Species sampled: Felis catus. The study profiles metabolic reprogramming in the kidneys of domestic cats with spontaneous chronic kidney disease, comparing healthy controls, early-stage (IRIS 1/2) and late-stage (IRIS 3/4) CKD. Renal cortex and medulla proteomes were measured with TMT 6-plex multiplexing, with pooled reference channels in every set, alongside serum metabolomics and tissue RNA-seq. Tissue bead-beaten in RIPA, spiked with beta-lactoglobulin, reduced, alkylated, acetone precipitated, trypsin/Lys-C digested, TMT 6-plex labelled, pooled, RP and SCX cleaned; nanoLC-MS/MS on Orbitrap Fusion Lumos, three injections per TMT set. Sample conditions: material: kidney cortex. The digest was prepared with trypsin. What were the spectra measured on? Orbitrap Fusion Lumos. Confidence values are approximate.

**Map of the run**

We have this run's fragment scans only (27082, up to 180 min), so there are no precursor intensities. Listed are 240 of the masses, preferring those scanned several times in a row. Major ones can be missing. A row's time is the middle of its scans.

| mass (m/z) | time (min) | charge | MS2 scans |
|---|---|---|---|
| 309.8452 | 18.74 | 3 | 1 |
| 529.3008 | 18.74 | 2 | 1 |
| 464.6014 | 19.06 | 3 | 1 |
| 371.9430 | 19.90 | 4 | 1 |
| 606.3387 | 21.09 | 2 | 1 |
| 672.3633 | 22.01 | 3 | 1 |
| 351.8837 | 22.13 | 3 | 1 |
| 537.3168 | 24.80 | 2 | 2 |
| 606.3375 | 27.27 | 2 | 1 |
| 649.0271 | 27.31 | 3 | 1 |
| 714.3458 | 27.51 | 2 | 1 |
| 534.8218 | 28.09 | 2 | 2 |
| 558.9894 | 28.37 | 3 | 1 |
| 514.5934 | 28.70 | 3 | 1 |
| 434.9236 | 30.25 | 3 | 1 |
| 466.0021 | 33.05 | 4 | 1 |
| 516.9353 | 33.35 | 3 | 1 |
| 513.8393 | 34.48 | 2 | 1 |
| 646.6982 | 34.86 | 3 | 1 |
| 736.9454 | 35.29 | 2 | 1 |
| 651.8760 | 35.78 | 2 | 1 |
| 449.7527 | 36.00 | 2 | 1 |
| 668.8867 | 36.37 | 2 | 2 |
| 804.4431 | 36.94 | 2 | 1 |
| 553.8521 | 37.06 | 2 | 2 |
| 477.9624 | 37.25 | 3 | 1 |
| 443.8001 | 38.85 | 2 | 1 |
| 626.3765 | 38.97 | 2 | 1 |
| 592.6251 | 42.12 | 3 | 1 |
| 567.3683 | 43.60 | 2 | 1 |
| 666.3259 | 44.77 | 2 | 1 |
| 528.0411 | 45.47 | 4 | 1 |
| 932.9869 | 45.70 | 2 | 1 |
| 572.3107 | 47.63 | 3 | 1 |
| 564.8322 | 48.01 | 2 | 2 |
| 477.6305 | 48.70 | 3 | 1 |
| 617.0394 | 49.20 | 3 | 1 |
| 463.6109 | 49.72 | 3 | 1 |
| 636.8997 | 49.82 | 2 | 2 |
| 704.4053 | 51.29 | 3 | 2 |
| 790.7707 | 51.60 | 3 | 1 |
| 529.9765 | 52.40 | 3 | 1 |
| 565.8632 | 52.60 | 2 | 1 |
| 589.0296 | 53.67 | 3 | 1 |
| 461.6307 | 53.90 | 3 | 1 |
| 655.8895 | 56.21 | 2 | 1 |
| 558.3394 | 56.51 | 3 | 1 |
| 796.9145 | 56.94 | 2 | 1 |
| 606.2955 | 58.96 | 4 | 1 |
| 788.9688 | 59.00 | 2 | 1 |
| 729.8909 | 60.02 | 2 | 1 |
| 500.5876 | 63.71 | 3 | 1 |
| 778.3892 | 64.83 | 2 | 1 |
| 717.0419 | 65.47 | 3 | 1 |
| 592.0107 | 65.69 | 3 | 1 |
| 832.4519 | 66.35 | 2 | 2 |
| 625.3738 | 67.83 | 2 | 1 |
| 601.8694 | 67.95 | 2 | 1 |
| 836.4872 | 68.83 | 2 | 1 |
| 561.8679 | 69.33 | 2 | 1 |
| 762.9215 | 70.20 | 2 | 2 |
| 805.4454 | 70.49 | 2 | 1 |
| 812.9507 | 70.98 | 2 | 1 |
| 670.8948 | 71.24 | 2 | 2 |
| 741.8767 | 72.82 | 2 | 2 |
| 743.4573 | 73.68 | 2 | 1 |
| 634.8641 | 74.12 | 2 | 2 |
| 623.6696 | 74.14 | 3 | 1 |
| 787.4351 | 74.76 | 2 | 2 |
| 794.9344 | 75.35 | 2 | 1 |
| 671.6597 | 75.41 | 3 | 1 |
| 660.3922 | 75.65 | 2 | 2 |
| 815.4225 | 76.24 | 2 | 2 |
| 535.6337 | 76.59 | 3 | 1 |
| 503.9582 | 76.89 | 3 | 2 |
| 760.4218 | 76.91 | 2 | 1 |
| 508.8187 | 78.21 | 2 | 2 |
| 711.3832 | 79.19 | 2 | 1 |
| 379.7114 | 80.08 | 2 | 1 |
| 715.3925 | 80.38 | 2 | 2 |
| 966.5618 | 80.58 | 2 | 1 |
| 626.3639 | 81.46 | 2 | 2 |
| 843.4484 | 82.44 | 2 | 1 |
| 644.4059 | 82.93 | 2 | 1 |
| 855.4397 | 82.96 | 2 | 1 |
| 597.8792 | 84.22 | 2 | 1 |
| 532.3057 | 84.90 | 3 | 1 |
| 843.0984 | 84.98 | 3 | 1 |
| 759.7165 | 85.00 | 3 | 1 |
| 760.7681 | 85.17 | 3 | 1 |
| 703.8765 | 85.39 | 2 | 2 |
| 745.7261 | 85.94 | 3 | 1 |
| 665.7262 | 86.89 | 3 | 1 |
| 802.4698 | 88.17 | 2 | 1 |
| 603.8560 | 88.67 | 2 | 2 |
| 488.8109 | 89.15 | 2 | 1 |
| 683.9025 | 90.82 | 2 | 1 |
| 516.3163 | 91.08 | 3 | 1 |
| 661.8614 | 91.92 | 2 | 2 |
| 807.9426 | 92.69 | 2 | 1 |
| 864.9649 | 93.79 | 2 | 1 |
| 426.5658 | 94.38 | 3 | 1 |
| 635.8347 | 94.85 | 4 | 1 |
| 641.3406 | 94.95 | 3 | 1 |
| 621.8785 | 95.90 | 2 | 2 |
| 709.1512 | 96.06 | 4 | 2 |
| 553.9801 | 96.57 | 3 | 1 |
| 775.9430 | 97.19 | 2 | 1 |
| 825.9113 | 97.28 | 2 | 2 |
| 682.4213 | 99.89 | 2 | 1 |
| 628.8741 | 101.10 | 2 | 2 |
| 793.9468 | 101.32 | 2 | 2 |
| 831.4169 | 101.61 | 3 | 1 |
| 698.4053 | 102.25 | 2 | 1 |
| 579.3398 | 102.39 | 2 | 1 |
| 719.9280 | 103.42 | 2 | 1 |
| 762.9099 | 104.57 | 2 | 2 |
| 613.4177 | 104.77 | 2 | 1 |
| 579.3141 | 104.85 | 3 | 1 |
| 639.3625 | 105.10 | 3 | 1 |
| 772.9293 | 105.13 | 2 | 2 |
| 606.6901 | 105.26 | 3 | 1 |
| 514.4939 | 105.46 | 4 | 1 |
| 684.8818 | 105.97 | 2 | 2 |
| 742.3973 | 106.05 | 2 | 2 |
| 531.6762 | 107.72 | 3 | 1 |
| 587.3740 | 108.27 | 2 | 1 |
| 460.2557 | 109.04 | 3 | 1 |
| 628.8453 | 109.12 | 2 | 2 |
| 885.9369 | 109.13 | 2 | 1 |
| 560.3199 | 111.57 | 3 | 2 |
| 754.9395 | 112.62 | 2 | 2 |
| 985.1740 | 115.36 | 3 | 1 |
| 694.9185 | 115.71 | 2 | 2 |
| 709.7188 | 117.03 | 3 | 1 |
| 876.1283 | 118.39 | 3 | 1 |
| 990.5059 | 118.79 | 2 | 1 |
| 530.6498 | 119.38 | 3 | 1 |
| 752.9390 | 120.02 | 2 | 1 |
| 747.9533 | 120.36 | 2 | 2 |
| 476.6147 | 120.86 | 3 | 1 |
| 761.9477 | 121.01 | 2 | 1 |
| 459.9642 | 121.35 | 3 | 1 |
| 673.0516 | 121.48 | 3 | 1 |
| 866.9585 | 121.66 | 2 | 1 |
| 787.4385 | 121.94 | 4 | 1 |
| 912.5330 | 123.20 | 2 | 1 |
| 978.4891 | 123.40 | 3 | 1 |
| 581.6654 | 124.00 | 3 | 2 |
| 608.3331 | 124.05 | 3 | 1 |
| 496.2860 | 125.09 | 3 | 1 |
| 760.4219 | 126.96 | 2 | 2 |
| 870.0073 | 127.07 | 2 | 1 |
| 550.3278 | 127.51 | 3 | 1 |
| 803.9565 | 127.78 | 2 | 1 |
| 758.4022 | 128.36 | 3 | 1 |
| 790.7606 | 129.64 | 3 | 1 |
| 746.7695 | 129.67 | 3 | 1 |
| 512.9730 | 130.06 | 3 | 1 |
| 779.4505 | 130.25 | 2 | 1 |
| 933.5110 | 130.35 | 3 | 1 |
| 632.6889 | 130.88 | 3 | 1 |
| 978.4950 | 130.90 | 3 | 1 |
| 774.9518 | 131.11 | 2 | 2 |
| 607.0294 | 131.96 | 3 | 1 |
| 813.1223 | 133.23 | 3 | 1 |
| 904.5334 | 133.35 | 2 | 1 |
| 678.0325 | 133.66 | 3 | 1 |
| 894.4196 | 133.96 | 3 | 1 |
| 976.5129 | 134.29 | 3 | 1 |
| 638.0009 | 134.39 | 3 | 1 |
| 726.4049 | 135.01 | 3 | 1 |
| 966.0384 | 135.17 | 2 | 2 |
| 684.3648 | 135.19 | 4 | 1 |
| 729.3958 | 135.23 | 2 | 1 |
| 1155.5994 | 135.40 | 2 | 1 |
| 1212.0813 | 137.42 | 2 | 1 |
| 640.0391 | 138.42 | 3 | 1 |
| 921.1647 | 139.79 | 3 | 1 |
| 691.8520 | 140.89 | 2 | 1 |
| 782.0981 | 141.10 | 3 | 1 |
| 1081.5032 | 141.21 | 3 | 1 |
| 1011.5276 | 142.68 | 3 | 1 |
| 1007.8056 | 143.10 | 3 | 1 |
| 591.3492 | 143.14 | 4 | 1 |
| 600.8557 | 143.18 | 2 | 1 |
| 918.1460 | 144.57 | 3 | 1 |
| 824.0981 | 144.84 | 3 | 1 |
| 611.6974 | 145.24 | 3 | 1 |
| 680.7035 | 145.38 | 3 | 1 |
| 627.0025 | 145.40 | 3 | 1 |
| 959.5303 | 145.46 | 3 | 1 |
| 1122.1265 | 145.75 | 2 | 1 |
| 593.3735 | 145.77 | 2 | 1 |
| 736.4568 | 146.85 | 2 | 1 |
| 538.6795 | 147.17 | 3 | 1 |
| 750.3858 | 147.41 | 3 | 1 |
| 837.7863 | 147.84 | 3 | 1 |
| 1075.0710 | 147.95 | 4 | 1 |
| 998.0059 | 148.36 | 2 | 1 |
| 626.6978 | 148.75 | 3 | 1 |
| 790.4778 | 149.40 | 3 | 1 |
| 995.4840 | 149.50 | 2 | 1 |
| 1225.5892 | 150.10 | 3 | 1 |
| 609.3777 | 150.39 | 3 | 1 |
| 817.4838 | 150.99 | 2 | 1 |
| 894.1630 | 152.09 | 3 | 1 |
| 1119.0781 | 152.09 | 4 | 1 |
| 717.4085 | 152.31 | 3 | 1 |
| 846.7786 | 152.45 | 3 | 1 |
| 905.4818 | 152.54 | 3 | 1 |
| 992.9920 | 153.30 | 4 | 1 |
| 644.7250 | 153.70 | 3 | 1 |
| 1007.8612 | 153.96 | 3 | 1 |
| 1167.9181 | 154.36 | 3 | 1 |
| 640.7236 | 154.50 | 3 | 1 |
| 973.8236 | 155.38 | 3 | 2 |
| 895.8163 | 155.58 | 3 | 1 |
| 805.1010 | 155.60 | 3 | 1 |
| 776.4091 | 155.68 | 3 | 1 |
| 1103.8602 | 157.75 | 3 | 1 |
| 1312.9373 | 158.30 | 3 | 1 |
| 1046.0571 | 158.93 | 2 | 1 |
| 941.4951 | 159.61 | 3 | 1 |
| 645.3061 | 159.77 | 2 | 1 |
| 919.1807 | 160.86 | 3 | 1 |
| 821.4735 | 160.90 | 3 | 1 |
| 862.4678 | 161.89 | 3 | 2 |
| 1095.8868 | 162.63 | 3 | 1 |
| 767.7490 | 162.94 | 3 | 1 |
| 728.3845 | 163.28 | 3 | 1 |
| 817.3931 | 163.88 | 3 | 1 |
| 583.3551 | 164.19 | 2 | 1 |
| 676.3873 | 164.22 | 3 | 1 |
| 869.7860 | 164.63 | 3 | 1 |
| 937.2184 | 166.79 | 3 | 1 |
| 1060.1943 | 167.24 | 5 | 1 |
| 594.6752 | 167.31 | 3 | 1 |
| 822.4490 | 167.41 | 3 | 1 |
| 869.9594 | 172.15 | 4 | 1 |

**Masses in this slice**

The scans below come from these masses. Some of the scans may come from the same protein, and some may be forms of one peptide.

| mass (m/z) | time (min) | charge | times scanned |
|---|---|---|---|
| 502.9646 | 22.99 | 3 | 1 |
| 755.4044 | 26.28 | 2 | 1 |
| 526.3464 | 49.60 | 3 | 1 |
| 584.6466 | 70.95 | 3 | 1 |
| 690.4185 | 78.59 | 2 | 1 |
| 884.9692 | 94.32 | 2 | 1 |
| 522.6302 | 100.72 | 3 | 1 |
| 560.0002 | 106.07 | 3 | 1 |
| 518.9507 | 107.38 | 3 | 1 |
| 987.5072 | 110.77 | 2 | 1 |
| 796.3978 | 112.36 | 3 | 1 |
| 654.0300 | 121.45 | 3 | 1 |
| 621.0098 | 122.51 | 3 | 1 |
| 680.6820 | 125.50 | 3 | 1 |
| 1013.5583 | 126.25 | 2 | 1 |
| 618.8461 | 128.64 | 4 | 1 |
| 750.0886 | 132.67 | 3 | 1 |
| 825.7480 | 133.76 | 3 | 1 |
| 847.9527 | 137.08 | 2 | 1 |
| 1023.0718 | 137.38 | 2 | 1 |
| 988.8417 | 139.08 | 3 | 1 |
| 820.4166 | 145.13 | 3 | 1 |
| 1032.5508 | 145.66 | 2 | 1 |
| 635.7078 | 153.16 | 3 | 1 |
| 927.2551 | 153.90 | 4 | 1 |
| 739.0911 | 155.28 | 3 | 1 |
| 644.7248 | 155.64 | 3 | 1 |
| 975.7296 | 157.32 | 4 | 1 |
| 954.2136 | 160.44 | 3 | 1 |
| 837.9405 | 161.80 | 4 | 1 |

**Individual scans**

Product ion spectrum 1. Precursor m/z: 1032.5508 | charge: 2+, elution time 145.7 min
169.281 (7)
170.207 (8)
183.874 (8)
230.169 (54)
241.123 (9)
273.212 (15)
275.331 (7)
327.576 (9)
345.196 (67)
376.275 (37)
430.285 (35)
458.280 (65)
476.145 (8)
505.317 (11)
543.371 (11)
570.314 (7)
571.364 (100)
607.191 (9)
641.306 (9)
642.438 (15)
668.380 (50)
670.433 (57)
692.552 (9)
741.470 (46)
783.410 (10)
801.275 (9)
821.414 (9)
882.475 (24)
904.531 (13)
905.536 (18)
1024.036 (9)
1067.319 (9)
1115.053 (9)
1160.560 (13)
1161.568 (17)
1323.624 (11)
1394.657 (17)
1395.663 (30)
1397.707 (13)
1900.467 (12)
Suggested sequence: (+229.16)-DLLVAYYDVDYEK(+229.16)
Reliability: almost certain
Could also be: none
From: Protein disulfide-isomerase (PDIA3, A0ABI8ACP4)
Peak annotations: [(230.169, "tag ion"), (345.196, "b1"), (376.275, "y1"), (430.285, "a2"), (458.280, "b2"), (505.317, "y2"), (543.371, "a3"), (571.364, "b3"), (642.438, "a4"), (668.380, "y3"), (670.433, "b4"), (741.470, "b5"), (783.410, "y4"), (882.475, "y5"), (904.531, "b6"), (1024.036, "prec-NH3++"), (1160.560, "y7"), (1161.568, "y7 isotope"), (1323.624, "y8"), (1394.657, "y9")]

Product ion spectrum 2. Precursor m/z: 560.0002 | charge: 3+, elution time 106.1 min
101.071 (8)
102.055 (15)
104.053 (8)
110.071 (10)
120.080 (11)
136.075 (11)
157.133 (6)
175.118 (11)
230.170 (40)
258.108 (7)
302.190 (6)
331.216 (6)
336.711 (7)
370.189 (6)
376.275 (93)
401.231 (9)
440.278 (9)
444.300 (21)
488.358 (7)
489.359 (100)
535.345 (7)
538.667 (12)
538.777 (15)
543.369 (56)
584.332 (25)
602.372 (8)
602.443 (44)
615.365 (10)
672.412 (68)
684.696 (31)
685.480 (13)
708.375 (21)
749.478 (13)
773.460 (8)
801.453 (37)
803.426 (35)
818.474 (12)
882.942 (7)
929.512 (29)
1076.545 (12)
Suggested sequence: (+229.16)-TIVEEQM(+15.99)ILK(+229.16)
Reliability: almost certain
Could also be: none
From: Acyl-CoA dehydrogenase family member 9 (ACAD9, A0ABI7WV79)
Peak annotations: [(101.071, "Q immonium"), (102.055, "E immonium"), (104.053, "M immonium"), (230.170, "tag ion"), (258.108, "int EQ"), (331.216, "b1"), (376.275, "y1"), (444.300, "b2"), (489.359, "y2"), (538.667, "prec-CH4SO+++"), (543.369, "b3"), (602.443, "y3"), (672.412, "b4"), (685.480, "y4-CH4SO"), (749.478, "y4"), (773.460, "a5"), (801.453, "b5"), (929.512, "b6"), (1076.545, "b7")]

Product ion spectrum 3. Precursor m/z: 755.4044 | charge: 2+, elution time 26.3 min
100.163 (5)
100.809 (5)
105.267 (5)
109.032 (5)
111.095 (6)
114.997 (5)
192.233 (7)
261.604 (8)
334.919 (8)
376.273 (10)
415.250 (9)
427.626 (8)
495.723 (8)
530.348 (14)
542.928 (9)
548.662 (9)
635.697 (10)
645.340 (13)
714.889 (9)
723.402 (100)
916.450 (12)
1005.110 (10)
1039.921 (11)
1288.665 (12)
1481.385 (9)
Suggested sequence: (+229.16)-ANTEVGDM(+15.99)AK(+229.16)
Reliability: highly likely
Could also be: none
From: Adenylate kinase 4, mitochondrial (AK4, A0ABI7YM48)
Peak annotations: [(376.273, "y1"), (415.250, "b2"), (530.348, "y3-CH4SO"), (645.340, "b4"), (723.402, "prec-CH4SO++"), (916.450, "b7")]

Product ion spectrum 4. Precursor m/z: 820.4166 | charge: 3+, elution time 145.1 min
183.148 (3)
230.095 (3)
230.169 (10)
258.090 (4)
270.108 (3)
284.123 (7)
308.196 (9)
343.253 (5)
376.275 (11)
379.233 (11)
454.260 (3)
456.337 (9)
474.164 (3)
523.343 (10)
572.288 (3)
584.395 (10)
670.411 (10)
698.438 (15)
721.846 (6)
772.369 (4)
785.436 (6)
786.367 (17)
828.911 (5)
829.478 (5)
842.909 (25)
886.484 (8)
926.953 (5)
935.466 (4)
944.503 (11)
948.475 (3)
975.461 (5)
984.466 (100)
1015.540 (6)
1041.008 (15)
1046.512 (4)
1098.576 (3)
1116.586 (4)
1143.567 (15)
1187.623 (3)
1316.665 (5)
Suggested sequence: (+229.16)-LIQNMDATAEPC(+57.02)TDFFK(+229.16)
Reliability: almost certain
Could also be: none
From: Neprilysin (MME, A0ABI7WS94)
Peak annotations: [(230.169, "tag ion"), (343.253, "b1"), (376.275, "y1"), (456.337, "b2"), (474.164, "int PC(+57.02)TD"), (523.343, "y2"), (572.288, "y7++"), (584.395, "b3"), (670.411, "y3"), (698.438, "b4"), (785.436, "y4"), (829.478, "b5"), (886.484, "y5"), (944.503, "b6"), (1015.540, "b7"), (1046.512, "y6"), (1098.576, "b8-H2O"), (1116.586, "b8"), (1143.567, "y7"), (1187.623, "b9"), (1316.665, "b10")]

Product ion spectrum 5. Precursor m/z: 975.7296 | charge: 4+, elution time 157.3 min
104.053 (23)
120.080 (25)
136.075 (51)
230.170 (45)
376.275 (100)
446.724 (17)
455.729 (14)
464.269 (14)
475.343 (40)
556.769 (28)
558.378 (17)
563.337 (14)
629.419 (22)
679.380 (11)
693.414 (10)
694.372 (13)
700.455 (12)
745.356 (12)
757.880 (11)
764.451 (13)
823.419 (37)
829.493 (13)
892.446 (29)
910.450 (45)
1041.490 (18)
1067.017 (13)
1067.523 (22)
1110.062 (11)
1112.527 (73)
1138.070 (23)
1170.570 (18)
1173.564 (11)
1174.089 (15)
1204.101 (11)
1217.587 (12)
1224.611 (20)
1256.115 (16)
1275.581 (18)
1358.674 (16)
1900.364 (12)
Suggested sequence: (+229.16)-AYVMESMAYLTAGMLDRPGFPDC(+57.02)SIEAAM(+15.99)VK(+229.16) with an M+1 precursor
Reliability: almost certain
Could also be: none
From: Acyl-CoA dehydrogenase family member 9 (ACAD9, A0ABI7WV79)
Peak annotations: [(104.053, "M immonium"), (120.080, "F immonium"), (136.075, "Y immonium"), (230.170, "tag ion"), (376.275, "y1"), (464.269, "b2"), (475.343, "y2"), (558.378, "y3-CH4SO"), (563.337, "b3"), (629.419, "y4-CH4SO"), (693.414, "y4"), (694.372, "b4"), (700.455, "y5-CH4SO"), (764.451, "y5"), (823.419, "b5"), (829.493, "y6-CH4SO"), (892.446, "b6-H2O"), (910.450, "b6"), (1041.490, "b7"), (1067.017, "b17++"), (1067.523, "y17-NH3++"), (1112.527, "b8"), (1217.587, "b20++"), (1256.115, "y21++"), (1275.581, "b9")]

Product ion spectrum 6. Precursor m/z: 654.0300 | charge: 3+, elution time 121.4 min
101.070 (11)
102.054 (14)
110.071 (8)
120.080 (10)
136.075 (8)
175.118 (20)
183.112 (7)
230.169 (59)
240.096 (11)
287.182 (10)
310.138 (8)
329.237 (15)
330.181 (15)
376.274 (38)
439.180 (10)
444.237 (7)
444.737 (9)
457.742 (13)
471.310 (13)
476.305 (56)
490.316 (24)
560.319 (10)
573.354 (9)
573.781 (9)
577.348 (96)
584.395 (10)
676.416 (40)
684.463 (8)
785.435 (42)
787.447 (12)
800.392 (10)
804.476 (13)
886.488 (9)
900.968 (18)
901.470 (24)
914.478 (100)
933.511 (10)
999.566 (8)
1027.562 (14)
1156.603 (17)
Suggested sequence: (+229.16)-VFPPDEIEQVSNK(+229.16)
Reliability: almost certain
Could also be: none
From: Mitochondrial carrier 1 (MTCH1, A0ABI7Z5P4)
Peak annotations: [(101.070, "Q immonium"), (102.054, "E immonium"), (120.080, "F immonium"), (230.169, "tag ion"), (310.138, "int PPD"), (329.237, "b1"), (376.274, "y1"), (439.180, "int PPDE"), (476.305, "b2"), (490.316, "y2"), (560.319, "y3-NH3"), (573.354, "b3"), (577.348, "y3"), (676.416, "y4"), (785.435, "b5"), (787.447, "y5-NH3"), (804.476, "y5"), (886.488, "a6"), (914.478, "b6"), (933.511, "y6"), (999.566, "a7"), (1027.562, "b7"), (1156.603, "b8")]

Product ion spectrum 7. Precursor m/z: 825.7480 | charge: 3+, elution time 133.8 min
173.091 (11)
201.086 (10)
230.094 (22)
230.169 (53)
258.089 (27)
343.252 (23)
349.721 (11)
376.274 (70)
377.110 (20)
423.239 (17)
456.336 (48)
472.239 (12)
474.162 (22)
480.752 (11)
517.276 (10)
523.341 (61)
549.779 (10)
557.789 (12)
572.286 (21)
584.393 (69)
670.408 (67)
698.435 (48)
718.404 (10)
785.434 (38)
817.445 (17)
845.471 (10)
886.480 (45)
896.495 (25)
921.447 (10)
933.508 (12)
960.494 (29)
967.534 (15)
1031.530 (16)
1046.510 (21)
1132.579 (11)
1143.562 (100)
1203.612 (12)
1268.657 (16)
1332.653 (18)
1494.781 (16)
Relative to scan 4, the neutral mass is about 15.99 Da heavier. Shared peaks include scan 4's y1, y2, y3, y4, y5, y6, y7 and y7++. Moved by the same mass: that scan's b5 to 845.471, b6 to 960.494, b7 to 1031.530, b8 to 1132.579, b9 to 1203.612.
Suggested sequence: (+229.16)-LIQNM(+15.99)DATAEPC(+57.02)TDFFK(+229.16)
Reliability: almost certain
Could also be: none
From: Neprilysin (MME, A0ABI7WS94)
Peak annotations: [(173.091, "int AT"), (201.086, "int AE"), (230.094, "int PC(+57.02)-CO"), (230.169, "tag ion"), (258.089, "int PC(+57.02)"), (343.252, "b1"), (376.274, "y1"), (377.110, "int NM(+15.99)D"), (456.336, "b2"), (474.162, "int PC(+57.02)TD"), (523.341, "y2"), (572.286, "y7++"), (584.393, "b3"), (670.408, "y3"), (698.435, "b4"), (785.434, "y4"), (845.471, "b5"), (886.480, "y5"), (896.495, "b6-CH4SO"), (960.494, "b6"), (967.534, "b7-CH4SO"), (1031.530, "b7"), (1046.510, "y6"), (1132.579, "b8"), (1143.562, "y7"), (1203.612, "b9"), (1268.657, "b10-CH4SO"), (1332.653, "b10")]

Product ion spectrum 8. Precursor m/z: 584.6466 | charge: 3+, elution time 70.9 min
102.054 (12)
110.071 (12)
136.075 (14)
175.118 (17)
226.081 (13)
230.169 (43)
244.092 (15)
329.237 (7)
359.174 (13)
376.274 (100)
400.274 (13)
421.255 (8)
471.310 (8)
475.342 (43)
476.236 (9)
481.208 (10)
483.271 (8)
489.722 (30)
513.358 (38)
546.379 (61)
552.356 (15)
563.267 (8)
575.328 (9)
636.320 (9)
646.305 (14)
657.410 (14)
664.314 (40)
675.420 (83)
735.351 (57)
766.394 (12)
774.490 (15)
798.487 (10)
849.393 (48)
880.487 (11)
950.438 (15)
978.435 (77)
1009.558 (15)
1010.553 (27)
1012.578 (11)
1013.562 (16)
Suggested sequence: (+229.16)-MDSTANEVEAVK(+229.16)
Reliability: almost certain
Could also be: none
From: Protein disulfide-isomerase (P4HB, A0ABI7YP54)
Peak annotations: [(102.054, "E immonium"), (226.081, "int NE-H2O"), (230.169, "tag ion"), (244.092, "int NE"), (376.274, "y1"), (475.342, "y2"), (476.236, "b2"), (546.379, "y3"), (563.267, "b3"), (636.320, "a4"), (646.305, "b4-H2O"), (657.410, "y4-H2O"), (664.314, "b4"), (675.420, "y4"), (735.351, "b5"), (774.490, "y5"), (849.393, "b6"), (950.438, "a7"), (978.435, "b7")]

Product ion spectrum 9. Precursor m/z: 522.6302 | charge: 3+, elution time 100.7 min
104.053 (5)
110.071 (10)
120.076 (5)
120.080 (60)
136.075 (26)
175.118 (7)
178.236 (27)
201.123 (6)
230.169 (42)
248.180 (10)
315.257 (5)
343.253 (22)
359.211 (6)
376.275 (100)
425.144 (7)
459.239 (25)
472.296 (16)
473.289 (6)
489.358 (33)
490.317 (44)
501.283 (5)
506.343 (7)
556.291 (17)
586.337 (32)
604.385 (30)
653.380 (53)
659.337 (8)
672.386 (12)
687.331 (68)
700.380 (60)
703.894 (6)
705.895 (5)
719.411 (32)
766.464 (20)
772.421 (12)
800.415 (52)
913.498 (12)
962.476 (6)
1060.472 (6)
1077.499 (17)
Suggested sequence: (+229.16)-NDPMLLYNK(+229.16)
Reliability: almost certain
Could also be: none
From: Neprilysin (MME, A0ABI7WS94)
Peak annotations: [(104.053, "M immonium"), (136.075, "Y immonium"), (230.169, "tag ion"), (376.275, "y1"), (459.239, "b2"), (473.289, "y2-NH3"), (490.317, "y2"), (556.291, "b3"), (653.380, "y3"), (659.337, "a4"), (687.331, "b4"), (766.464, "y4"), (772.421, "a5"), (800.415, "b5"), (913.498, "b6")]

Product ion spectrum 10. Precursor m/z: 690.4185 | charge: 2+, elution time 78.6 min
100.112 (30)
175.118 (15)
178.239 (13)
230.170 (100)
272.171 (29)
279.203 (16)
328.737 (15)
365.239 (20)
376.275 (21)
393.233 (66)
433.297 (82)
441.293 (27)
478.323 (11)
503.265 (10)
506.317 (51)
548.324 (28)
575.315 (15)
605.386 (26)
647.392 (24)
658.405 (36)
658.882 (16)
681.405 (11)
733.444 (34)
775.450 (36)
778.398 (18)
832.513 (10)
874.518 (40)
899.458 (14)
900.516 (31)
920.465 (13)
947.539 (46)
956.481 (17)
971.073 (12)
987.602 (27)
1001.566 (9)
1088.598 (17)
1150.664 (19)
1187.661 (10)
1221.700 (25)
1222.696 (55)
Suggested sequence: (+229.16)-YIVQVDGK(+229.16)
Reliability: almost certain
Could also be: none
From: Mitochondrial carrier 1 (MTCH1, A0ABI7Z5P4)
Peak annotations: [(230.170, "tag ion"), (365.239, "a1"), (376.275, "y1"), (393.233, "b1"), (433.297, "y2"), (478.323, "a2"), (506.317, "b2"), (548.324, "y3"), (605.386, "b3"), (647.392, "y4"), (733.444, "b4"), (775.450, "y5"), (832.513, "b5"), (874.518, "y6"), (947.539, "b6"), (987.602, "y7")]

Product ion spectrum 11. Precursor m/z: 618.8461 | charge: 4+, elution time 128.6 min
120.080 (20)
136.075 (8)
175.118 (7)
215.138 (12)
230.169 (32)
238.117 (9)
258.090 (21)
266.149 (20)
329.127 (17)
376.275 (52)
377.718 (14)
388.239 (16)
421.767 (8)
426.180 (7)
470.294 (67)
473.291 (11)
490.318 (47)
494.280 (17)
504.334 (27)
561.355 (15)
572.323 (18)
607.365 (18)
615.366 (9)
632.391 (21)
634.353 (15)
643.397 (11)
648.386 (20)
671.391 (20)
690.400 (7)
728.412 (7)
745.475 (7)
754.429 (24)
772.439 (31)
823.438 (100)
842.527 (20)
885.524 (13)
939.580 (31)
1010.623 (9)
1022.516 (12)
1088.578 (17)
Suggested sequence: (+229.16)-TYITDPVSVPC(+57.02)APPLQQK(+229.16)
Reliability: almost certain
Could also be: none
From: LIM zinc-binding domain-containing protein (LPP, A0ABI8AAJ6)
Peak annotations: [(136.075, "Y immonium"), (215.138, "int IT"), (230.169, "tag ion"), (258.090, "int PC(+57.02)"), (266.149, "int APP"), (329.127, "int PC(+57.02)A"), (376.275, "y1"), (421.767, "y5++"), (426.180, "int PC(+57.02)AP"), (470.294, "y6++"), (494.280, "b2"), (504.334, "y2"), (607.365, "b3"), (615.366, "y3-NH3"), (632.391, "y3"), (634.353, "y9++"), (690.400, "b4-H2O"), (745.475, "y4"), (823.438, "b5"), (842.527, "y5"), (939.580, "y6"), (1010.623, "y7"), (1088.578, "b8-H2O")]

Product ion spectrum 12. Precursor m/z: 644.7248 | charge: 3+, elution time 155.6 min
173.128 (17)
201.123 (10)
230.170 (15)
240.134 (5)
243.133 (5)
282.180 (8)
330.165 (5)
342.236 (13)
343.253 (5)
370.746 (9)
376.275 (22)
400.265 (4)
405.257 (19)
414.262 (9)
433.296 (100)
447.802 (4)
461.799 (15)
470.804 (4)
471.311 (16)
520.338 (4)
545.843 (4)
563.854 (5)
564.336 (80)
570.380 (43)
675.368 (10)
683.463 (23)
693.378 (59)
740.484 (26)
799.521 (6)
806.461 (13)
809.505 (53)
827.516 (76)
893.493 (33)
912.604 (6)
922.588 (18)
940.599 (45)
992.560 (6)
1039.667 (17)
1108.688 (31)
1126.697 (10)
Suggested sequence: (+229.16)-IQVLGSLVSLEMGK(+229.16)
Reliability: almost certain
Could also be: none
From: aldehyde dehydrogenase (NAD(+)) (ALDH7A1, A0ABI7ZXA3)
Peak annotations: [(173.128, "int SL-CO"), (201.123, "int SL"), (230.170, "tag ion"), (243.133, "int LE"), (330.165, "int SLE"), (343.253, "b1"), (376.275, "y1"), (433.296, "y2"), (471.311, "b2"), (564.336, "y3"), (570.380, "b3"), (675.368, "y4-H2O"), (683.463, "b4"), (693.378, "y4"), (740.484, "b5"), (799.521, "a6"), (806.461, "y5"), (809.505, "b6-H2O"), (827.516, "b6"), (893.493, "y6"), (912.604, "a7"), (922.588, "b7-H2O"), (940.599, "b7"), (992.560, "y7"), (1039.667, "b8"), (1108.688, "b9-H2O"), (1126.697, "b9")]

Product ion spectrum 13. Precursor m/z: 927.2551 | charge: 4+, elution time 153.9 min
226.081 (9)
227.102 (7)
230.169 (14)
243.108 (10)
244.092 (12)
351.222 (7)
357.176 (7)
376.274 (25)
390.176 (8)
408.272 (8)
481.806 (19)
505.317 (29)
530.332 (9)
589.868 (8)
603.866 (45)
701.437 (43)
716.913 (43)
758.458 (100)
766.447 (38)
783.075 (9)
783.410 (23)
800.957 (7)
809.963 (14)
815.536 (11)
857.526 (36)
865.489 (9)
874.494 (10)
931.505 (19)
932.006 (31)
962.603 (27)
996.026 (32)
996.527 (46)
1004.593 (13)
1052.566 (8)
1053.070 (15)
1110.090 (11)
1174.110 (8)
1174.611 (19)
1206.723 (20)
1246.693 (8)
Suggested sequence: (+229.16)-K(+229.16)EVFPFPEVSQDELNEINQFVGPVEK(+229.16)
Reliability: almost certain
Could also be: none
From: Acyl-CoA dehydrogenase family member 9 (ACAD9, A0ABI7WV79)
Peak annotations: [(227.102, "int PE"), (230.169, "tag ion"), (243.108, "int NQ"), (244.092, "int QD"), (351.222, "y4++"), (357.176, "int ELN"), (376.274, "y1"), (390.176, "int NQF"), (408.272, "b3++"), (481.806, "b4++"), (505.317, "y2"), (530.332, "b5++"), (603.866, "b6++"), (701.437, "y4"), (716.913, "b8++"), (758.458, "y5"), (766.447, "b9++"), (800.957, "b10-H2O++"), (809.963, "b10++"), (815.536, "b3"), (857.526, "y6"), (931.505, "b12++"), (932.006, "b12++ isotope"), (962.603, "b4"), (996.026, "b13++"), (996.527, "b13++ isotope"), (1004.593, "y7"), (1052.566, "b14++"), (1053.070, "b14++ isotope"), (1174.110, "b16++"), (1174.611, "b16++ isotope"), (1206.723, "b6"), (1246.693, "y9")]

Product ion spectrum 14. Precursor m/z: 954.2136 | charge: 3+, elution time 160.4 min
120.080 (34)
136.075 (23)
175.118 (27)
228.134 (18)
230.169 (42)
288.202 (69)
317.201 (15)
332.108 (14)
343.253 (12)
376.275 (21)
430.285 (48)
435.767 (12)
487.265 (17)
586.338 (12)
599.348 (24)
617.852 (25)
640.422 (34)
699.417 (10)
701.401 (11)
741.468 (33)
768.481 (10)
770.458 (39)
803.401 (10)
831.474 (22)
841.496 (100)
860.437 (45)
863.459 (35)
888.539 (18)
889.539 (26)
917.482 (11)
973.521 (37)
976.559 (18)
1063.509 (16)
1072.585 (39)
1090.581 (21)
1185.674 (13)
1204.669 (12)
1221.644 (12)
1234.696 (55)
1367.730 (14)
Suggested sequence: (+229.16)-IC(+57.02)ELDLVITLNIPFETLK(+229.16)DR
Reliability: highly likely
Could also be: none
From: Adenylate kinase 4, mitochondrial (AK4, A0ABI7YM48)
Peak annotations: [(120.080, "F immonium"), (175.118, "y1"), (230.169, "tag ion"), (343.253, "b1"), (617.852, "y8++"), (860.437, "b5"), (973.521, "b6"), (1072.585, "b7"), (1185.674, "b8"), (1234.696, "y8")]

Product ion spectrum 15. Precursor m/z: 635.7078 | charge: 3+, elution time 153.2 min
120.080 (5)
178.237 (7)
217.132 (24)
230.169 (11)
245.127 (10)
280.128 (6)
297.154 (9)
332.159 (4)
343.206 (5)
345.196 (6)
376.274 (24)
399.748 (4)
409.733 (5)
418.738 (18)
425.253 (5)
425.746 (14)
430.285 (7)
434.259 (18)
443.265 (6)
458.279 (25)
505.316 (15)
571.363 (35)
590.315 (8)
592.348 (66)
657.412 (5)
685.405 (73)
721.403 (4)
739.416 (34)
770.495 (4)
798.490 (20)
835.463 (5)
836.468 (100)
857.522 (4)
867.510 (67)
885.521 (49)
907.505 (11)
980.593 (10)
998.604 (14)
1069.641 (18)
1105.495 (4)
Suggested sequence: (+229.16)-DLLNLSLAPFSEK(+229.16)
Reliability: almost certain
Could also be: none
From: Protein-glutamine gamma-glutamyltransferase 2 (TGM2, A0ABI7XZM1)
Peak annotations: [(120.080, "F immonium"), (217.132, "int PF-CO"), (230.169, "tag ion"), (245.127, "int PF"), (332.159, "int PFS"), (345.196, "b1"), (376.274, "y1"), (409.733, "y5-H2O++"), (418.738, "y5++"), (430.285, "a2"), (458.279, "b2"), (505.316, "y2"), (571.363, "b3"), (592.348, "y3"), (657.412, "a4"), (685.405, "b4"), (721.403, "y4-H2O"), (739.416, "y4"), (770.495, "a5"), (798.490, "b5"), (836.468, "y5"), (857.522, "a6"), (867.510, "b6-H2O"), (885.521, "b6"), (907.505, "y6"), (980.593, "b7-H2O"), (998.604, "b7"), (1069.641, "b8")]

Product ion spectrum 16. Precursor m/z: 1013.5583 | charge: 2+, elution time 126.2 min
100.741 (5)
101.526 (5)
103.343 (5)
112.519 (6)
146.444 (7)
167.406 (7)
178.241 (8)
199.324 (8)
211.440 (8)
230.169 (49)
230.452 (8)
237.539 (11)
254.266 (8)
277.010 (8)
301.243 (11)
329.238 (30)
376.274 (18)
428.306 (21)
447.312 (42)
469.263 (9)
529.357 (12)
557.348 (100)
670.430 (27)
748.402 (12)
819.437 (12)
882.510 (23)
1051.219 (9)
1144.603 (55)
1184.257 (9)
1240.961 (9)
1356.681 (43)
Suggested sequence: (+229.16)-VVEIPDPVEAGEDAK(+229.16)
Reliability: almost certain
Could also be: none
From: Protein-glutamine gamma-glutamyltransferase 2 (TGM2, A0ABI7XZM1)
Peak annotations: [(230.169, "tag ion"), (301.243, "a1"), (329.238, "b1"), (376.274, "y1"), (428.306, "b2"), (447.312, "y2"), (529.357, "a3"), (557.348, "b3"), (670.430, "b4"), (748.402, "y5"), (819.437, "y6"), (882.510, "b6"), (1144.603, "y9"), (1356.681, "y11")]

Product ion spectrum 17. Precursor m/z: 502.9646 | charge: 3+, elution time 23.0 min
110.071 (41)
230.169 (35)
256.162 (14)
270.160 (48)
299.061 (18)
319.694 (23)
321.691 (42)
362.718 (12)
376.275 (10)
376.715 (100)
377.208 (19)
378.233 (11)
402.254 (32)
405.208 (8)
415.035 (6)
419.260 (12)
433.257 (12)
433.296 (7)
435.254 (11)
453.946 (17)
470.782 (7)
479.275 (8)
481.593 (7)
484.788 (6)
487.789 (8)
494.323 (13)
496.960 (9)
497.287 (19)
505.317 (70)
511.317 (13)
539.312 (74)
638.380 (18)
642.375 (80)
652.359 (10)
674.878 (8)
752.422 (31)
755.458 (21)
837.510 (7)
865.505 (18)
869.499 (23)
Suggested sequence: (+229.16)-TAHVNIHK(+229.16)E
Reliability: almost certain
Could also be: none
From: S100A12 (E3UTY8)
Peak annotations: [(110.071, "H immonium"), (230.169, "tag ion"), (270.160, "b3++"), (319.694, "b4++"), (321.691, "y3++"), (376.715, "b5++"), (378.233, "y4++"), (402.254, "b2"), (433.257, "b6++"), (435.254, "y5++"), (484.788, "y6++"), (496.960, "prec-H2O+++"), (497.287, "prec-NH3+++"), (505.317, "y2"), (511.317, "a3"), (539.312, "b3"), (638.380, "b4"), (642.375, "y3"), (752.422, "b5"), (755.458, "y4"), (837.510, "a6"), (865.505, "b6"), (869.499, "y5")]

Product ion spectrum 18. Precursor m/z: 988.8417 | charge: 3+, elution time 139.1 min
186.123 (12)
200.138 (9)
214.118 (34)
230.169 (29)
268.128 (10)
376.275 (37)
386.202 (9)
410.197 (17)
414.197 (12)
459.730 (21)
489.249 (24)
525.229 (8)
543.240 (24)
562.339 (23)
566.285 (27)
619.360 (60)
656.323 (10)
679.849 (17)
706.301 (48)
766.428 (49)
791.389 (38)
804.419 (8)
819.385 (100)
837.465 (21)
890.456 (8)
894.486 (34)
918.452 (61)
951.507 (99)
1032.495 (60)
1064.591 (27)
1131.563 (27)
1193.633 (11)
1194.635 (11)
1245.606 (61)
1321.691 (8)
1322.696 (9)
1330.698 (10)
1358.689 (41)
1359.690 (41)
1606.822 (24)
Suggested sequence: (+229.16)-GSDC(+57.02)GIVNVNIPTSGAEIGGAFGGEK(+229.16)
Reliability: almost certain
Could also be: none
From: aldehyde dehydrogenase (NAD(+)) (ALDH7A1, A0ABI7ZXA3)
Peak annotations: [(186.123, "int VN-CO"), (214.118, "int VN"), (230.169, "tag ion"), (376.275, "y1"), (414.197, "int PTSGA"), (489.249, "b3"), (543.240, "int PTSGAE"), (562.339, "y3"), (619.360, "y4"), (706.301, "b5"), (766.428, "y5"), (791.389, "a6"), (819.385, "b6"), (837.465, "y6"), (890.456, "a7"), (894.486, "y7"), (918.452, "b7"), (951.507, "y8"), (1032.495, "b8"), (1064.591, "y9"), (1131.563, "b9"), (1193.633, "y10"), (1194.635, "y10 isotope"), (1245.606, "b10"), (1321.691, "y12"), (1322.696, "y12 isotope"), (1330.698, "a11"), (1358.689, "b11"), (1359.690, "b11 isotope"), (1606.822, "y15")]

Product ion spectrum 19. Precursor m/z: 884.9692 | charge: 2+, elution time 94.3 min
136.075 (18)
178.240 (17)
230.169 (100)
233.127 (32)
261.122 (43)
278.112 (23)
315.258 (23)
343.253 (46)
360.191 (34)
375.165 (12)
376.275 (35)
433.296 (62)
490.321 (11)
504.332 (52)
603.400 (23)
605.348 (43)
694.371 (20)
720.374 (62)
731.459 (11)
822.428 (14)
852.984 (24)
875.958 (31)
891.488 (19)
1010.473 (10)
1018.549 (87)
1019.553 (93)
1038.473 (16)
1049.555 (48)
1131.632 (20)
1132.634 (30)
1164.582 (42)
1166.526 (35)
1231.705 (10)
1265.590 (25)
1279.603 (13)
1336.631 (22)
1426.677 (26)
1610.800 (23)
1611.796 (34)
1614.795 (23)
Suggested sequence: (+229.16)-IFDDGTC(+57.02)QVAGK(+229.16)
Reliability: almost certain
Could also be: none
From: Choline transporter-like protein (SLC44A2, A0ABI8AKK4)
Peak annotations: [(230.169, "tag ion"), (315.258, "a1"), (343.253, "b1"), (376.275, "y1"), (433.296, "y2"), (490.321, "b2"), (504.332, "y3"), (603.400, "y4"), (605.348, "b3"), (720.374, "b4"), (731.459, "y5"), (875.958, "prec-H2O++"), (891.488, "y6"), (1010.473, "a7"), (1038.473, "b7"), (1049.555, "y8"), (1164.582, "y9"), (1166.526, "b8"), (1265.590, "b9"), (1279.603, "y10"), (1336.631, "b10"), (1426.677, "y11")]

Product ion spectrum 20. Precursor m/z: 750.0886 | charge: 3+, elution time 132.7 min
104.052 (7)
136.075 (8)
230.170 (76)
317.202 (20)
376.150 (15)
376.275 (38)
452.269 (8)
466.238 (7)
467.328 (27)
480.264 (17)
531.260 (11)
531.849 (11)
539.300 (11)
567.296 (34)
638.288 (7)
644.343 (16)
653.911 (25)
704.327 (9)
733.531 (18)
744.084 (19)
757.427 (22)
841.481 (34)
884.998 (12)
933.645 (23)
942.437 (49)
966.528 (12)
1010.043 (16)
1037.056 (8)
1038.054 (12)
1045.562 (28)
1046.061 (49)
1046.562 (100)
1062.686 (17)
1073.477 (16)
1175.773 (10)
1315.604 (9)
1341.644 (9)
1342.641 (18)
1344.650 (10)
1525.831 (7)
Suggested sequence: (+229.16)-SYSPYDMLESIK(+229.16)K(+229.16)
Reliability: almost certain
Could also be: none
From: Annexin (ANXA2, A0ABI8A2I2)
Peak annotations: [(104.052, "M immonium"), (136.075, "Y immonium"), (230.170, "tag ion"), (317.202, "b1"), (376.150, "int PYD"), (376.275, "y1"), (452.269, "a2"), (467.328, "y4++"), (480.264, "b2"), (531.849, "y5++"), (539.300, "a3"), (567.296, "b3"), (653.911, "y7++"), (733.531, "y2"), (744.084, "prec-H2O+++"), (841.481, "y10++"), (884.998, "y11++"), (933.645, "y4"), (942.437, "b6"), (966.528, "y12++"), (1062.686, "y5"), (1073.477, "b7"), (1175.773, "y6"), (1315.604, "b9")]

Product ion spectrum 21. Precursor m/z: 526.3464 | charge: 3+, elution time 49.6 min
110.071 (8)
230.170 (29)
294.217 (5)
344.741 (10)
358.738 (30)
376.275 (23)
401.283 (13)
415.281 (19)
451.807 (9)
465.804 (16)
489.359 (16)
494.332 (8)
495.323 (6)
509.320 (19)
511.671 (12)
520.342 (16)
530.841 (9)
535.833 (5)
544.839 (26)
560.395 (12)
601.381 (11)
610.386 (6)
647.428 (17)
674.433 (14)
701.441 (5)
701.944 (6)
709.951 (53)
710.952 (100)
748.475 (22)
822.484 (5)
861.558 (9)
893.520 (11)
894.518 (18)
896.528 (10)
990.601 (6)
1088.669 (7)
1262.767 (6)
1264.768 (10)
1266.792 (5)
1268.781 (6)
Suggested sequence: (+229.16)-K(+229.16)ELTSALK(+229.16)
Reliability: almost certain
Could also be: none
From: Annexin (ANXA2, A0ABI8A2I2)
Peak annotations: [(230.170, "tag ion"), (294.217, "b1++"), (358.738, "b2++"), (376.275, "y1"), (415.281, "b3++"), (465.804, "b4++"), (489.359, "y2"), (509.320, "b5++"), (520.342, "prec-H2O+++"), (535.833, "b6-H2O++"), (544.839, "b6++"), (560.395, "y3"), (601.381, "b7++"), (647.428, "y4"), (748.475, "y5"), (861.558, "y6"), (990.601, "y7"), (1088.669, "b6")]

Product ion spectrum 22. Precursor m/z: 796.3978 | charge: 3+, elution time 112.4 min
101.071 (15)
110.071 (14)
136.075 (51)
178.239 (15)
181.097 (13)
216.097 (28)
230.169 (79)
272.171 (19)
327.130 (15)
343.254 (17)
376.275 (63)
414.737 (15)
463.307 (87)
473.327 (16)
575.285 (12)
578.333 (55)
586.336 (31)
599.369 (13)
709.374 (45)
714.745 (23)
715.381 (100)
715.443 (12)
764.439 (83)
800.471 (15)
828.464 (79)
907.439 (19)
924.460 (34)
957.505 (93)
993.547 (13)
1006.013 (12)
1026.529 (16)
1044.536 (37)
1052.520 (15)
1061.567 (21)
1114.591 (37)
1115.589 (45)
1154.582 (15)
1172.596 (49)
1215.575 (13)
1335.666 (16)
Suggested sequence: (+229.16)-INEELESQYQQSMDSK(+229.16)
Reliability: almost certain
Could also be: none
From: Small acidic protein (C11orf58, A0ABI7XL62)
Peak annotations: [(101.071, "Q immonium"), (136.075, "Y immonium"), (216.097, "int SQ"), (230.169, "tag ion"), (343.254, "b1"), (376.275, "y1"), (463.307, "y2"), (578.333, "y3"), (586.336, "b3"), (709.374, "y4"), (715.381, "b4"), (800.471, "a5"), (828.464, "b5"), (907.439, "y6-NH3"), (924.460, "y6"), (957.505, "b6"), (1026.529, "b7-H2O"), (1044.536, "b7"), (1052.520, "y7"), (1154.582, "b8-H2O"), (1172.596, "b8"), (1215.575, "y8"), (1335.666, "b9")]

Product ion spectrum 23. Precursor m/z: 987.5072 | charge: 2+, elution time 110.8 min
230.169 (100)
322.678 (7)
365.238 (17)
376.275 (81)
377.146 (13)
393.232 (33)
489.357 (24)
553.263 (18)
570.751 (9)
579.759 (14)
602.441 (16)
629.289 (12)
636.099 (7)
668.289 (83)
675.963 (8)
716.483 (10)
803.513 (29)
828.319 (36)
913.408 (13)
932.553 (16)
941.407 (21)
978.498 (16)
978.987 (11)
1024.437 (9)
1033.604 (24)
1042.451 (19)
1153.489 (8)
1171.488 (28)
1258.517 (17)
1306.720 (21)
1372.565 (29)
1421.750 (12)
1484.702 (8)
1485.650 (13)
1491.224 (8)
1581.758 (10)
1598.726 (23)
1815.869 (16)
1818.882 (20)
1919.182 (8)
Suggested sequence: (+229.16)-YC(+57.02)DC(+57.02)LTESNLIK(+229.16)
Reliability: almost certain
Could also be: none
From: Protein-glutamine gamma-glutamyltransferase 2 (TGM2, A0ABI7XZM1)
Peak annotations: [(230.169, "tag ion"), (365.238, "a1"), (376.275, "y1"), (393.232, "b1"), (489.357, "y2"), (553.263, "b2"), (602.441, "y3"), (668.289, "b3"), (716.483, "y4"), (803.513, "y5"), (828.319, "b4"), (913.408, "a5"), (932.553, "y6"), (941.407, "b5"), (978.498, "prec-H2O++"), (978.987, "prec-NH3++"), (1024.437, "b6-H2O"), (1033.604, "y7"), (1042.451, "b6"), (1153.489, "b7-H2O"), (1171.488, "b7"), (1258.517, "b8"), (1306.720, "y9"), (1372.565, "b9"), (1421.750, "y10"), (1485.650, "b10"), (1598.726, "b11")]

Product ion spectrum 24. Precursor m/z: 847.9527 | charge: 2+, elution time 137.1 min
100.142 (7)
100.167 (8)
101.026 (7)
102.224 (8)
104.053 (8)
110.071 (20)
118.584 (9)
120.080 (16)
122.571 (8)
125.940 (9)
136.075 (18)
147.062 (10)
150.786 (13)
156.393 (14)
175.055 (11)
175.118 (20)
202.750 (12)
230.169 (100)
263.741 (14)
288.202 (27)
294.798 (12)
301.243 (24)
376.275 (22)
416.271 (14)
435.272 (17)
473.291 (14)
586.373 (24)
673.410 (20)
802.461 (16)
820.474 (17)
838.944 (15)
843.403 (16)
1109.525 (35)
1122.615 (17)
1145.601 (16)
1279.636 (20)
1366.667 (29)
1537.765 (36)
Suggested sequence: (+229.16)-VSGISFPTMEELR
Reliability: almost certain
Could also be: none
From: threonine--tRNA ligase (TARS2, A0ABI7ZSB8)
Peak annotations: [(104.053, "M immonium"), (120.080, "F immonium"), (175.118, "y1"), (230.169, "tag ion"), (288.202, "y2"), (301.243, "a1"), (416.271, "b2"), (473.291, "b3"), (586.373, "b4"), (673.410, "b5"), (802.461, "b6-H2O"), (820.474, "b6"), (838.944, "prec-H2O++"), (1109.525, "y9"), (1279.636, "y11"), (1366.667, "y12")]

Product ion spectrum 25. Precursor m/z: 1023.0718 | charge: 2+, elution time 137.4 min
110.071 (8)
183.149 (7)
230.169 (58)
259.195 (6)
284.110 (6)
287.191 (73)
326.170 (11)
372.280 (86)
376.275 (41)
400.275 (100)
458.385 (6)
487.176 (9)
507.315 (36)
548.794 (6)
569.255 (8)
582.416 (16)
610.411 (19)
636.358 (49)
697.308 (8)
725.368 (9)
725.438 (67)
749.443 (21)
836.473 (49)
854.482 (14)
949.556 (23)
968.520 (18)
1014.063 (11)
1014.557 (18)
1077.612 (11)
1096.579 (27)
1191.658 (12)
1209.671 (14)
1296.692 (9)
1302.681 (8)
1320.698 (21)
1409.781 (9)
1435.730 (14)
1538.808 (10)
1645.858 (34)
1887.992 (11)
Suggested sequence: (+229.16)-GLPIDENQLSLEMK(+229.16)
Reliability: almost certain
Could also be: none
From: Neprilysin (MME, A0ABI7WS94)
Peak annotations: [(230.169, "tag ion"), (259.195, "a1"), (287.191, "b1"), (326.170, "int PID"), (372.280, "a2"), (376.275, "y1"), (400.275, "b2"), (487.176, "int DENQ"), (507.315, "y2"), (569.255, "int PIDEN"), (582.416, "a4"), (610.411, "b4"), (636.358, "y3"), (725.438, "b5"), (749.443, "y4"), (836.473, "y5"), (854.482, "b6"), (949.556, "y6"), (968.520, "b7"), (1014.063, "prec-H2O++"), (1014.557, "prec-NH3++"), (1077.612, "y7"), (1096.579, "b8"), (1191.658, "y8"), (1209.671, "b9"), (1296.692, "b10"), (1302.681, "y9-H2O"), (1320.698, "y9"), (1409.781, "b11"), (1435.730, "y10"), (1645.858, "y12")]

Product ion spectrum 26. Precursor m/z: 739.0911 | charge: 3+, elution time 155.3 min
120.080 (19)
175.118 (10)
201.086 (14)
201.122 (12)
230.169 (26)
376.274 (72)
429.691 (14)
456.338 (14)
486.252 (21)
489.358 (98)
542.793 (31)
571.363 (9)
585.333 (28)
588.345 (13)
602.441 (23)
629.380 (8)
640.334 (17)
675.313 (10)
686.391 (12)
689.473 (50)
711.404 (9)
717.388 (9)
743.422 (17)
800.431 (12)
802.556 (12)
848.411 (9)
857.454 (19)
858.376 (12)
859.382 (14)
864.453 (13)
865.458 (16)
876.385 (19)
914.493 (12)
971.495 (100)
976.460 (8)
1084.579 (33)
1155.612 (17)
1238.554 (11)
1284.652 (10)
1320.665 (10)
Suggested sequence: (+229.16)-LLDDNGNIAEELSILK(+229.16)
Reliability: almost certain
Could also be: none
From: Selenoprotein F (SELENOF, A0ABI7YRJ7)
Peak annotations: [(201.086, "int AE"), (201.122, "int LS"), (230.169, "tag ion"), (376.274, "y1"), (456.338, "b2"), (489.358, "y2"), (571.363, "b3"), (602.441, "y3"), (686.391, "b4"), (689.473, "y4"), (800.431, "b5"), (802.556, "y5"), (857.454, "b6"), (971.495, "b7"), (1084.579, "b8"), (1155.612, "b9"), (1284.652, "b10")]

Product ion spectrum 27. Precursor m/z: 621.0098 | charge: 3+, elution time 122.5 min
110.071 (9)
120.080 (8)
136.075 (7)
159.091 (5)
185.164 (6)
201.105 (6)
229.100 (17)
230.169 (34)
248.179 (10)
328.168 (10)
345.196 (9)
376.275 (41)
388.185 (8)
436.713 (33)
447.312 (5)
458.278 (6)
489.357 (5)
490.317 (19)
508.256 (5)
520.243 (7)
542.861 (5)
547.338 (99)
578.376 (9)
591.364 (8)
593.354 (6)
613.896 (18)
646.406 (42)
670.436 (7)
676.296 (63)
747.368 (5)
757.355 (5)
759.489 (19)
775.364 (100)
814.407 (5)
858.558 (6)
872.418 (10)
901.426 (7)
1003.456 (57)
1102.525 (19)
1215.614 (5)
Suggested sequence: (+229.16)-DSEDVPMVLVGNK(+229.16)
Reliability: almost certain
Could also be: none
From: KRAS proto-oncogene, GTPase (KRAS, A0ABI7XVY9)
Peak annotations: [(201.105, "int PM-CO"), (229.100, "int PM"), (230.169, "tag ion"), (328.168, "int VPM"), (345.196, "b1"), (376.275, "y1"), (490.317, "y2"), (547.338, "y3"), (646.406, "y4"), (676.296, "b4"), (747.368, "a5"), (757.355, "b5-H2O"), (759.489, "y5"), (775.364, "b5"), (858.558, "y6"), (872.418, "b6"), (1003.456, "b7"), (1102.525, "b8"), (1215.614, "b9")]

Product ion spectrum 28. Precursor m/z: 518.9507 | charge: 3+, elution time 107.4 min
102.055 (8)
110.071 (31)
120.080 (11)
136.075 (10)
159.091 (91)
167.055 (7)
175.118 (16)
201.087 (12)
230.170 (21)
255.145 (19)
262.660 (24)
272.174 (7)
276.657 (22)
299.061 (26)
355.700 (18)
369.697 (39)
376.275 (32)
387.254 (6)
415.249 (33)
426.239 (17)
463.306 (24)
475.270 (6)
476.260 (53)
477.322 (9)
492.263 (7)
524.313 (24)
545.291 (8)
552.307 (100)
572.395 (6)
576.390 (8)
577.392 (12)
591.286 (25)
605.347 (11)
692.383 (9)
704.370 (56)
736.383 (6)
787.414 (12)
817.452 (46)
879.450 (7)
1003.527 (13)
Suggested sequence: (+229.16)-GQHWLLDGFPR
Reliability: almost certain
Could also be: none
From: Adenylate kinase 4, mitochondrial (AK4, A0ABI7YM48)
Peak annotations: [(110.071, "H immonium"), (120.080, "F immonium"), (159.091, "W immonium"), (175.118, "y1"), (230.170, "tag ion"), (255.145, "y2-NH3"), (272.174, "y2"), (276.657, "b3++"), (369.697, "b4++"), (387.254, "a2"), (415.249, "b2"), (426.239, "b5++"), (476.260, "y4"), (524.313, "a3"), (552.307, "b3"), (591.286, "y5"), (704.370, "y6"), (817.452, "y7"), (1003.527, "y8")]

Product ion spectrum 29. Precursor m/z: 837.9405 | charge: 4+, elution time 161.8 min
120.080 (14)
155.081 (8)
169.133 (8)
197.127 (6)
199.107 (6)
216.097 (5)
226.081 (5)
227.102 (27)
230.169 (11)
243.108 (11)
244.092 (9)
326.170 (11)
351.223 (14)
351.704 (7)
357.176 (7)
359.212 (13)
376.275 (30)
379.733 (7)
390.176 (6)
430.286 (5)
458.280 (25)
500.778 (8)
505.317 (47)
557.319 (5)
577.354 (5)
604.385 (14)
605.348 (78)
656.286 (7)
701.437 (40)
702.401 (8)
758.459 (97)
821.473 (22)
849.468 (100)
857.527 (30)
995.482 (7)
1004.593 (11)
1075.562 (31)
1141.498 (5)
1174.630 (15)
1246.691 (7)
Compared with scan 13, this peptide measures about 357.26 Da lighter. Shared peaks include that scan's y1, y2, y4, y4++, y5, y6, y7 and y9. Shifted by that mass: that scan's b3 to 458.280 (b2 here), b4 to 605.348 (b3 here), b6 to 849.468 (b5 here).
Suggested sequence: (+229.16)-EVFPFPEVSQDELNEINQFVGPVEK(+229.16)
Reliability: almost certain
Could also be: none
From: Acyl-CoA dehydrogenase family member 9 (ACAD9, A0ABI7WV79)
Peak annotations: [(120.080, "F immonium"), (155.081, "int GP"), (169.133, "int PV-CO"), (197.127, "int PV"), (199.107, "int PE-CO"), (216.097, "int SQ"), (227.102, "int PE"), (230.169, "tag ion"), (243.108, "int NQ"), (244.092, "int QD"), (326.170, "int PEV"), (351.223, "y4++"), (357.176, "int ELN"), (359.212, "b1"), (376.275, "y1"), (379.733, "y5++"), (390.176, "int NQF"), (430.286, "a2"), (458.280, "b2"), (505.317, "y2"), (577.354, "a3"), (604.385, "y3"), (605.348, "b3"), (656.286, "int PEVSQD"), (701.437, "y4"), (702.401, "b4"), (758.459, "y5"), (821.473, "a5"), (849.468, "b5"), (857.527, "y6"), (1004.593, "y7"), (1075.562, "b7"), (1174.630, "b8"), (1246.691, "y9")]

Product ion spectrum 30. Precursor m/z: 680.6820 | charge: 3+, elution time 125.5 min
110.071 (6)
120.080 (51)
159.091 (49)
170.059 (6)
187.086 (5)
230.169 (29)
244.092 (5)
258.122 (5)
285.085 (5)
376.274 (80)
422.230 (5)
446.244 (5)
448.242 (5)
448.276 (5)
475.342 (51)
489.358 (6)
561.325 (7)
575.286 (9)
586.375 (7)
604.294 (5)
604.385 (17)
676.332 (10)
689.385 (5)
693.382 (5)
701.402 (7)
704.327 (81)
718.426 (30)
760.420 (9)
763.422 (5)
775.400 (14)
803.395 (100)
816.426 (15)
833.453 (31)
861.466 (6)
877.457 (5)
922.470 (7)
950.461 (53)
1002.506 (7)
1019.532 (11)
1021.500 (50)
Suggested sequence: (+229.16)-SEEEVFAWN(+0.98)NEVK(+229.16)
Reliability: highly likely
Could also be: none
From: aldehyde dehydrogenase (NAD(+)) (ALDH7A1, A0ABI7ZXA3)
Peak annotations: [(120.080, "F immonium"), (159.091, "W immonium"), (230.169, "tag ion"), (244.092, "int NE"), (258.122, "int AW"), (376.274, "y1"), (446.244, "b2"), (475.342, "y2"), (575.286, "b3"), (586.375, "y3-H2O"), (604.385, "y3"), (676.332, "a4"), (701.402, "y4-NH3"), (704.327, "b4"), (718.426, "y4"), (775.400, "a5"), (803.395, "b5"), (816.426, "y5-NH3"), (833.453, "y5"), (922.470, "a6"), (950.461, "b6"), (1002.506, "y6-NH3"), (1019.532, "y6"), (1021.500, "b7")]

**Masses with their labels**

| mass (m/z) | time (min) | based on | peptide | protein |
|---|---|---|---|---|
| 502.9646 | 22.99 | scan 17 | (+229.16)-TAHVNIHK(+229.16)E | S100A12 (E3UTY8) |
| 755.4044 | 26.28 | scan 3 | (+229.16)-ANTEVGDM(+15.99)AK(+229.16) | AK4 |
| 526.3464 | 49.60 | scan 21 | (+229.16)-K(+229.16)ELTSALK(+229.16) | ANXA2 |
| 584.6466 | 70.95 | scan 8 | (+229.16)-MDSTANEVEAVK(+229.16) | P4HB |
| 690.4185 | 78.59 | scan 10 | (+229.16)-YIVQVDGK(+229.16) | MTCH1 |
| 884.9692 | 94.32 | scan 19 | (+229.16)-IFDDGTC(+57.02)QVAGK(+229.16) | SLC44A2 |
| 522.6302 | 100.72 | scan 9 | (+229.16)-NDPMLLYNK(+229.16) | MME |
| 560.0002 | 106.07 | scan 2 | (+229.16)-TIVEEQM(+15.99)ILK(+229.16) | ACAD9 |
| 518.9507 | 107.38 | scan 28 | (+229.16)-GQHWLLDGFPR | AK4 |
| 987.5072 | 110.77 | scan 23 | (+229.16)-YC(+57.02)DC(+57.02)LTESNLIK(+229.16) | TGM2 |
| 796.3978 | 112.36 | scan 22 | (+229.16)-INEELESQYQQSMDSK(+229.16) | C11orf58 |
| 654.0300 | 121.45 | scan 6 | (+229.16)-VFPPDEIEQVSNK(+229.16) | MTCH1 |
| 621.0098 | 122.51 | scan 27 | (+229.16)-DSEDVPMVLVGNK(+229.16) | KRAS |
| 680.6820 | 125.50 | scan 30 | (+229.16)-SEEEVFAWN(+0.98)NEVK(+229.16) | ALDH7A1 |
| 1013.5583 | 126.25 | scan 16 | (+229.16)-VVEIPDPVEAGEDAK(+229.16) | TGM2 |
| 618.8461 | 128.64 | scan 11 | (+229.16)-TYITDPVSVPC(+57.02)APPLQQK(+229.16) | LPP |
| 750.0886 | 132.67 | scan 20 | (+229.16)-SYSPYDMLESIK(+229.16)K(+229.16) | ANXA2 |
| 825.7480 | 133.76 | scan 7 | (+229.16)-LIQNM(+15.99)DATAEPC(+57.02)TDFFK(+229.16) | MME |
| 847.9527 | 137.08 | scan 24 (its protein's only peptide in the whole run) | (+229.16)-VSGISFPTMEELR | TARS2 (rests on one peptide) |
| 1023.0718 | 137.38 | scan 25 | (+229.16)-GLPIDENQLSLEMK(+229.16) | MME |
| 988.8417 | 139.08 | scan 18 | (+229.16)-GSDC(+57.02)GIVNVNIPTSGAEIGGAFGGEK(+229.16) | ALDH7A1 |
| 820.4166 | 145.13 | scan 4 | (+229.16)-LIQNMDATAEPC(+57.02)TDFFK(+229.16) | MME |
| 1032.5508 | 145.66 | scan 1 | (+229.16)-DLLVAYYDVDYEK(+229.16) | PDIA3 |
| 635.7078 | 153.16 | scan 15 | (+229.16)-DLLNLSLAPFSEK(+229.16) | TGM2 |
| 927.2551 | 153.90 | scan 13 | (+229.16)-K(+229.16)EVFPFPEVSQDELNEINQFVGPVEK(+229.16) | ACAD9 |
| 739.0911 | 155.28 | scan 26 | (+229.16)-LLDDNGNIAEELSILK(+229.16) | SELENOF |
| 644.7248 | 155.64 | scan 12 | (+229.16)-IQVLGSLVSLEMGK(+229.16) | ALDH7A1 |
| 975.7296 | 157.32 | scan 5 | (+229.16)-AYVMESMAYLTAGMLDRPGFPDC(+57.02)SIEAAM(+15.99)VK(+229.16) with an M+1 precursor | ACAD9 |
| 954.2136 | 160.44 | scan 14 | (+229.16)-IC(+57.02)ELDLVITLNIPFETLK(+229.16)DR | AK4 |
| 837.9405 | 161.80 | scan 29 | (+229.16)-EVFPFPEVSQDELNEINQFVGPVEK(+229.16) | ACAD9 |

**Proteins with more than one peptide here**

- Scans 2, 5, 13 and 29: 4 peptides of Acyl-CoA dehydrogenase family member 9 (ACAD9, A0ABI7WV79). These scans cover residues 51-76, 353-383 and 522-531 of its 621 residues.
- Scans 3, 14 and 28: 3 peptides of Adenylate kinase 4, mitochondrial (AK4, A0ABI7YM48). These scans cover residues 46-55, 82-92 and 103-122 of its 223 residues.
- Scans 4, 7, 9 and 25: 3 peptides of Neprilysin (MME, A0ABI7WS94). These scans cover residues 68-84, 260-273 and 293-301 of its 749 residues.
- Scans 6 and 10: 2 peptides of Mitochondrial carrier 1 (MTCH1, A0ABI7Z5P4). These scans cover residues 138-145 and 172-184 of its 549 residues.
- Scans 12, 18 and 30: 3 peptides of aldehyde dehydrogenase (NAD(+)) (ALDH7A1, A0ABI7ZXA3). These scans cover residues 200-213, 515-527 and 550-575 of its 614 residues.
- Scans 15, 16 and 23: 3 peptides of Protein-glutamine gamma-glutamyltransferase 2 (TGM2, A0ABI7XZM1). These scans cover residues 631-643, 654-665 and 738-752 of its 790 residues.
- Scans 20 and 21: 2 peptides of Annexin (ANXA2, A0ABI8A2I2). These scans cover residues 109-116 and 262-274 of its 367 residues.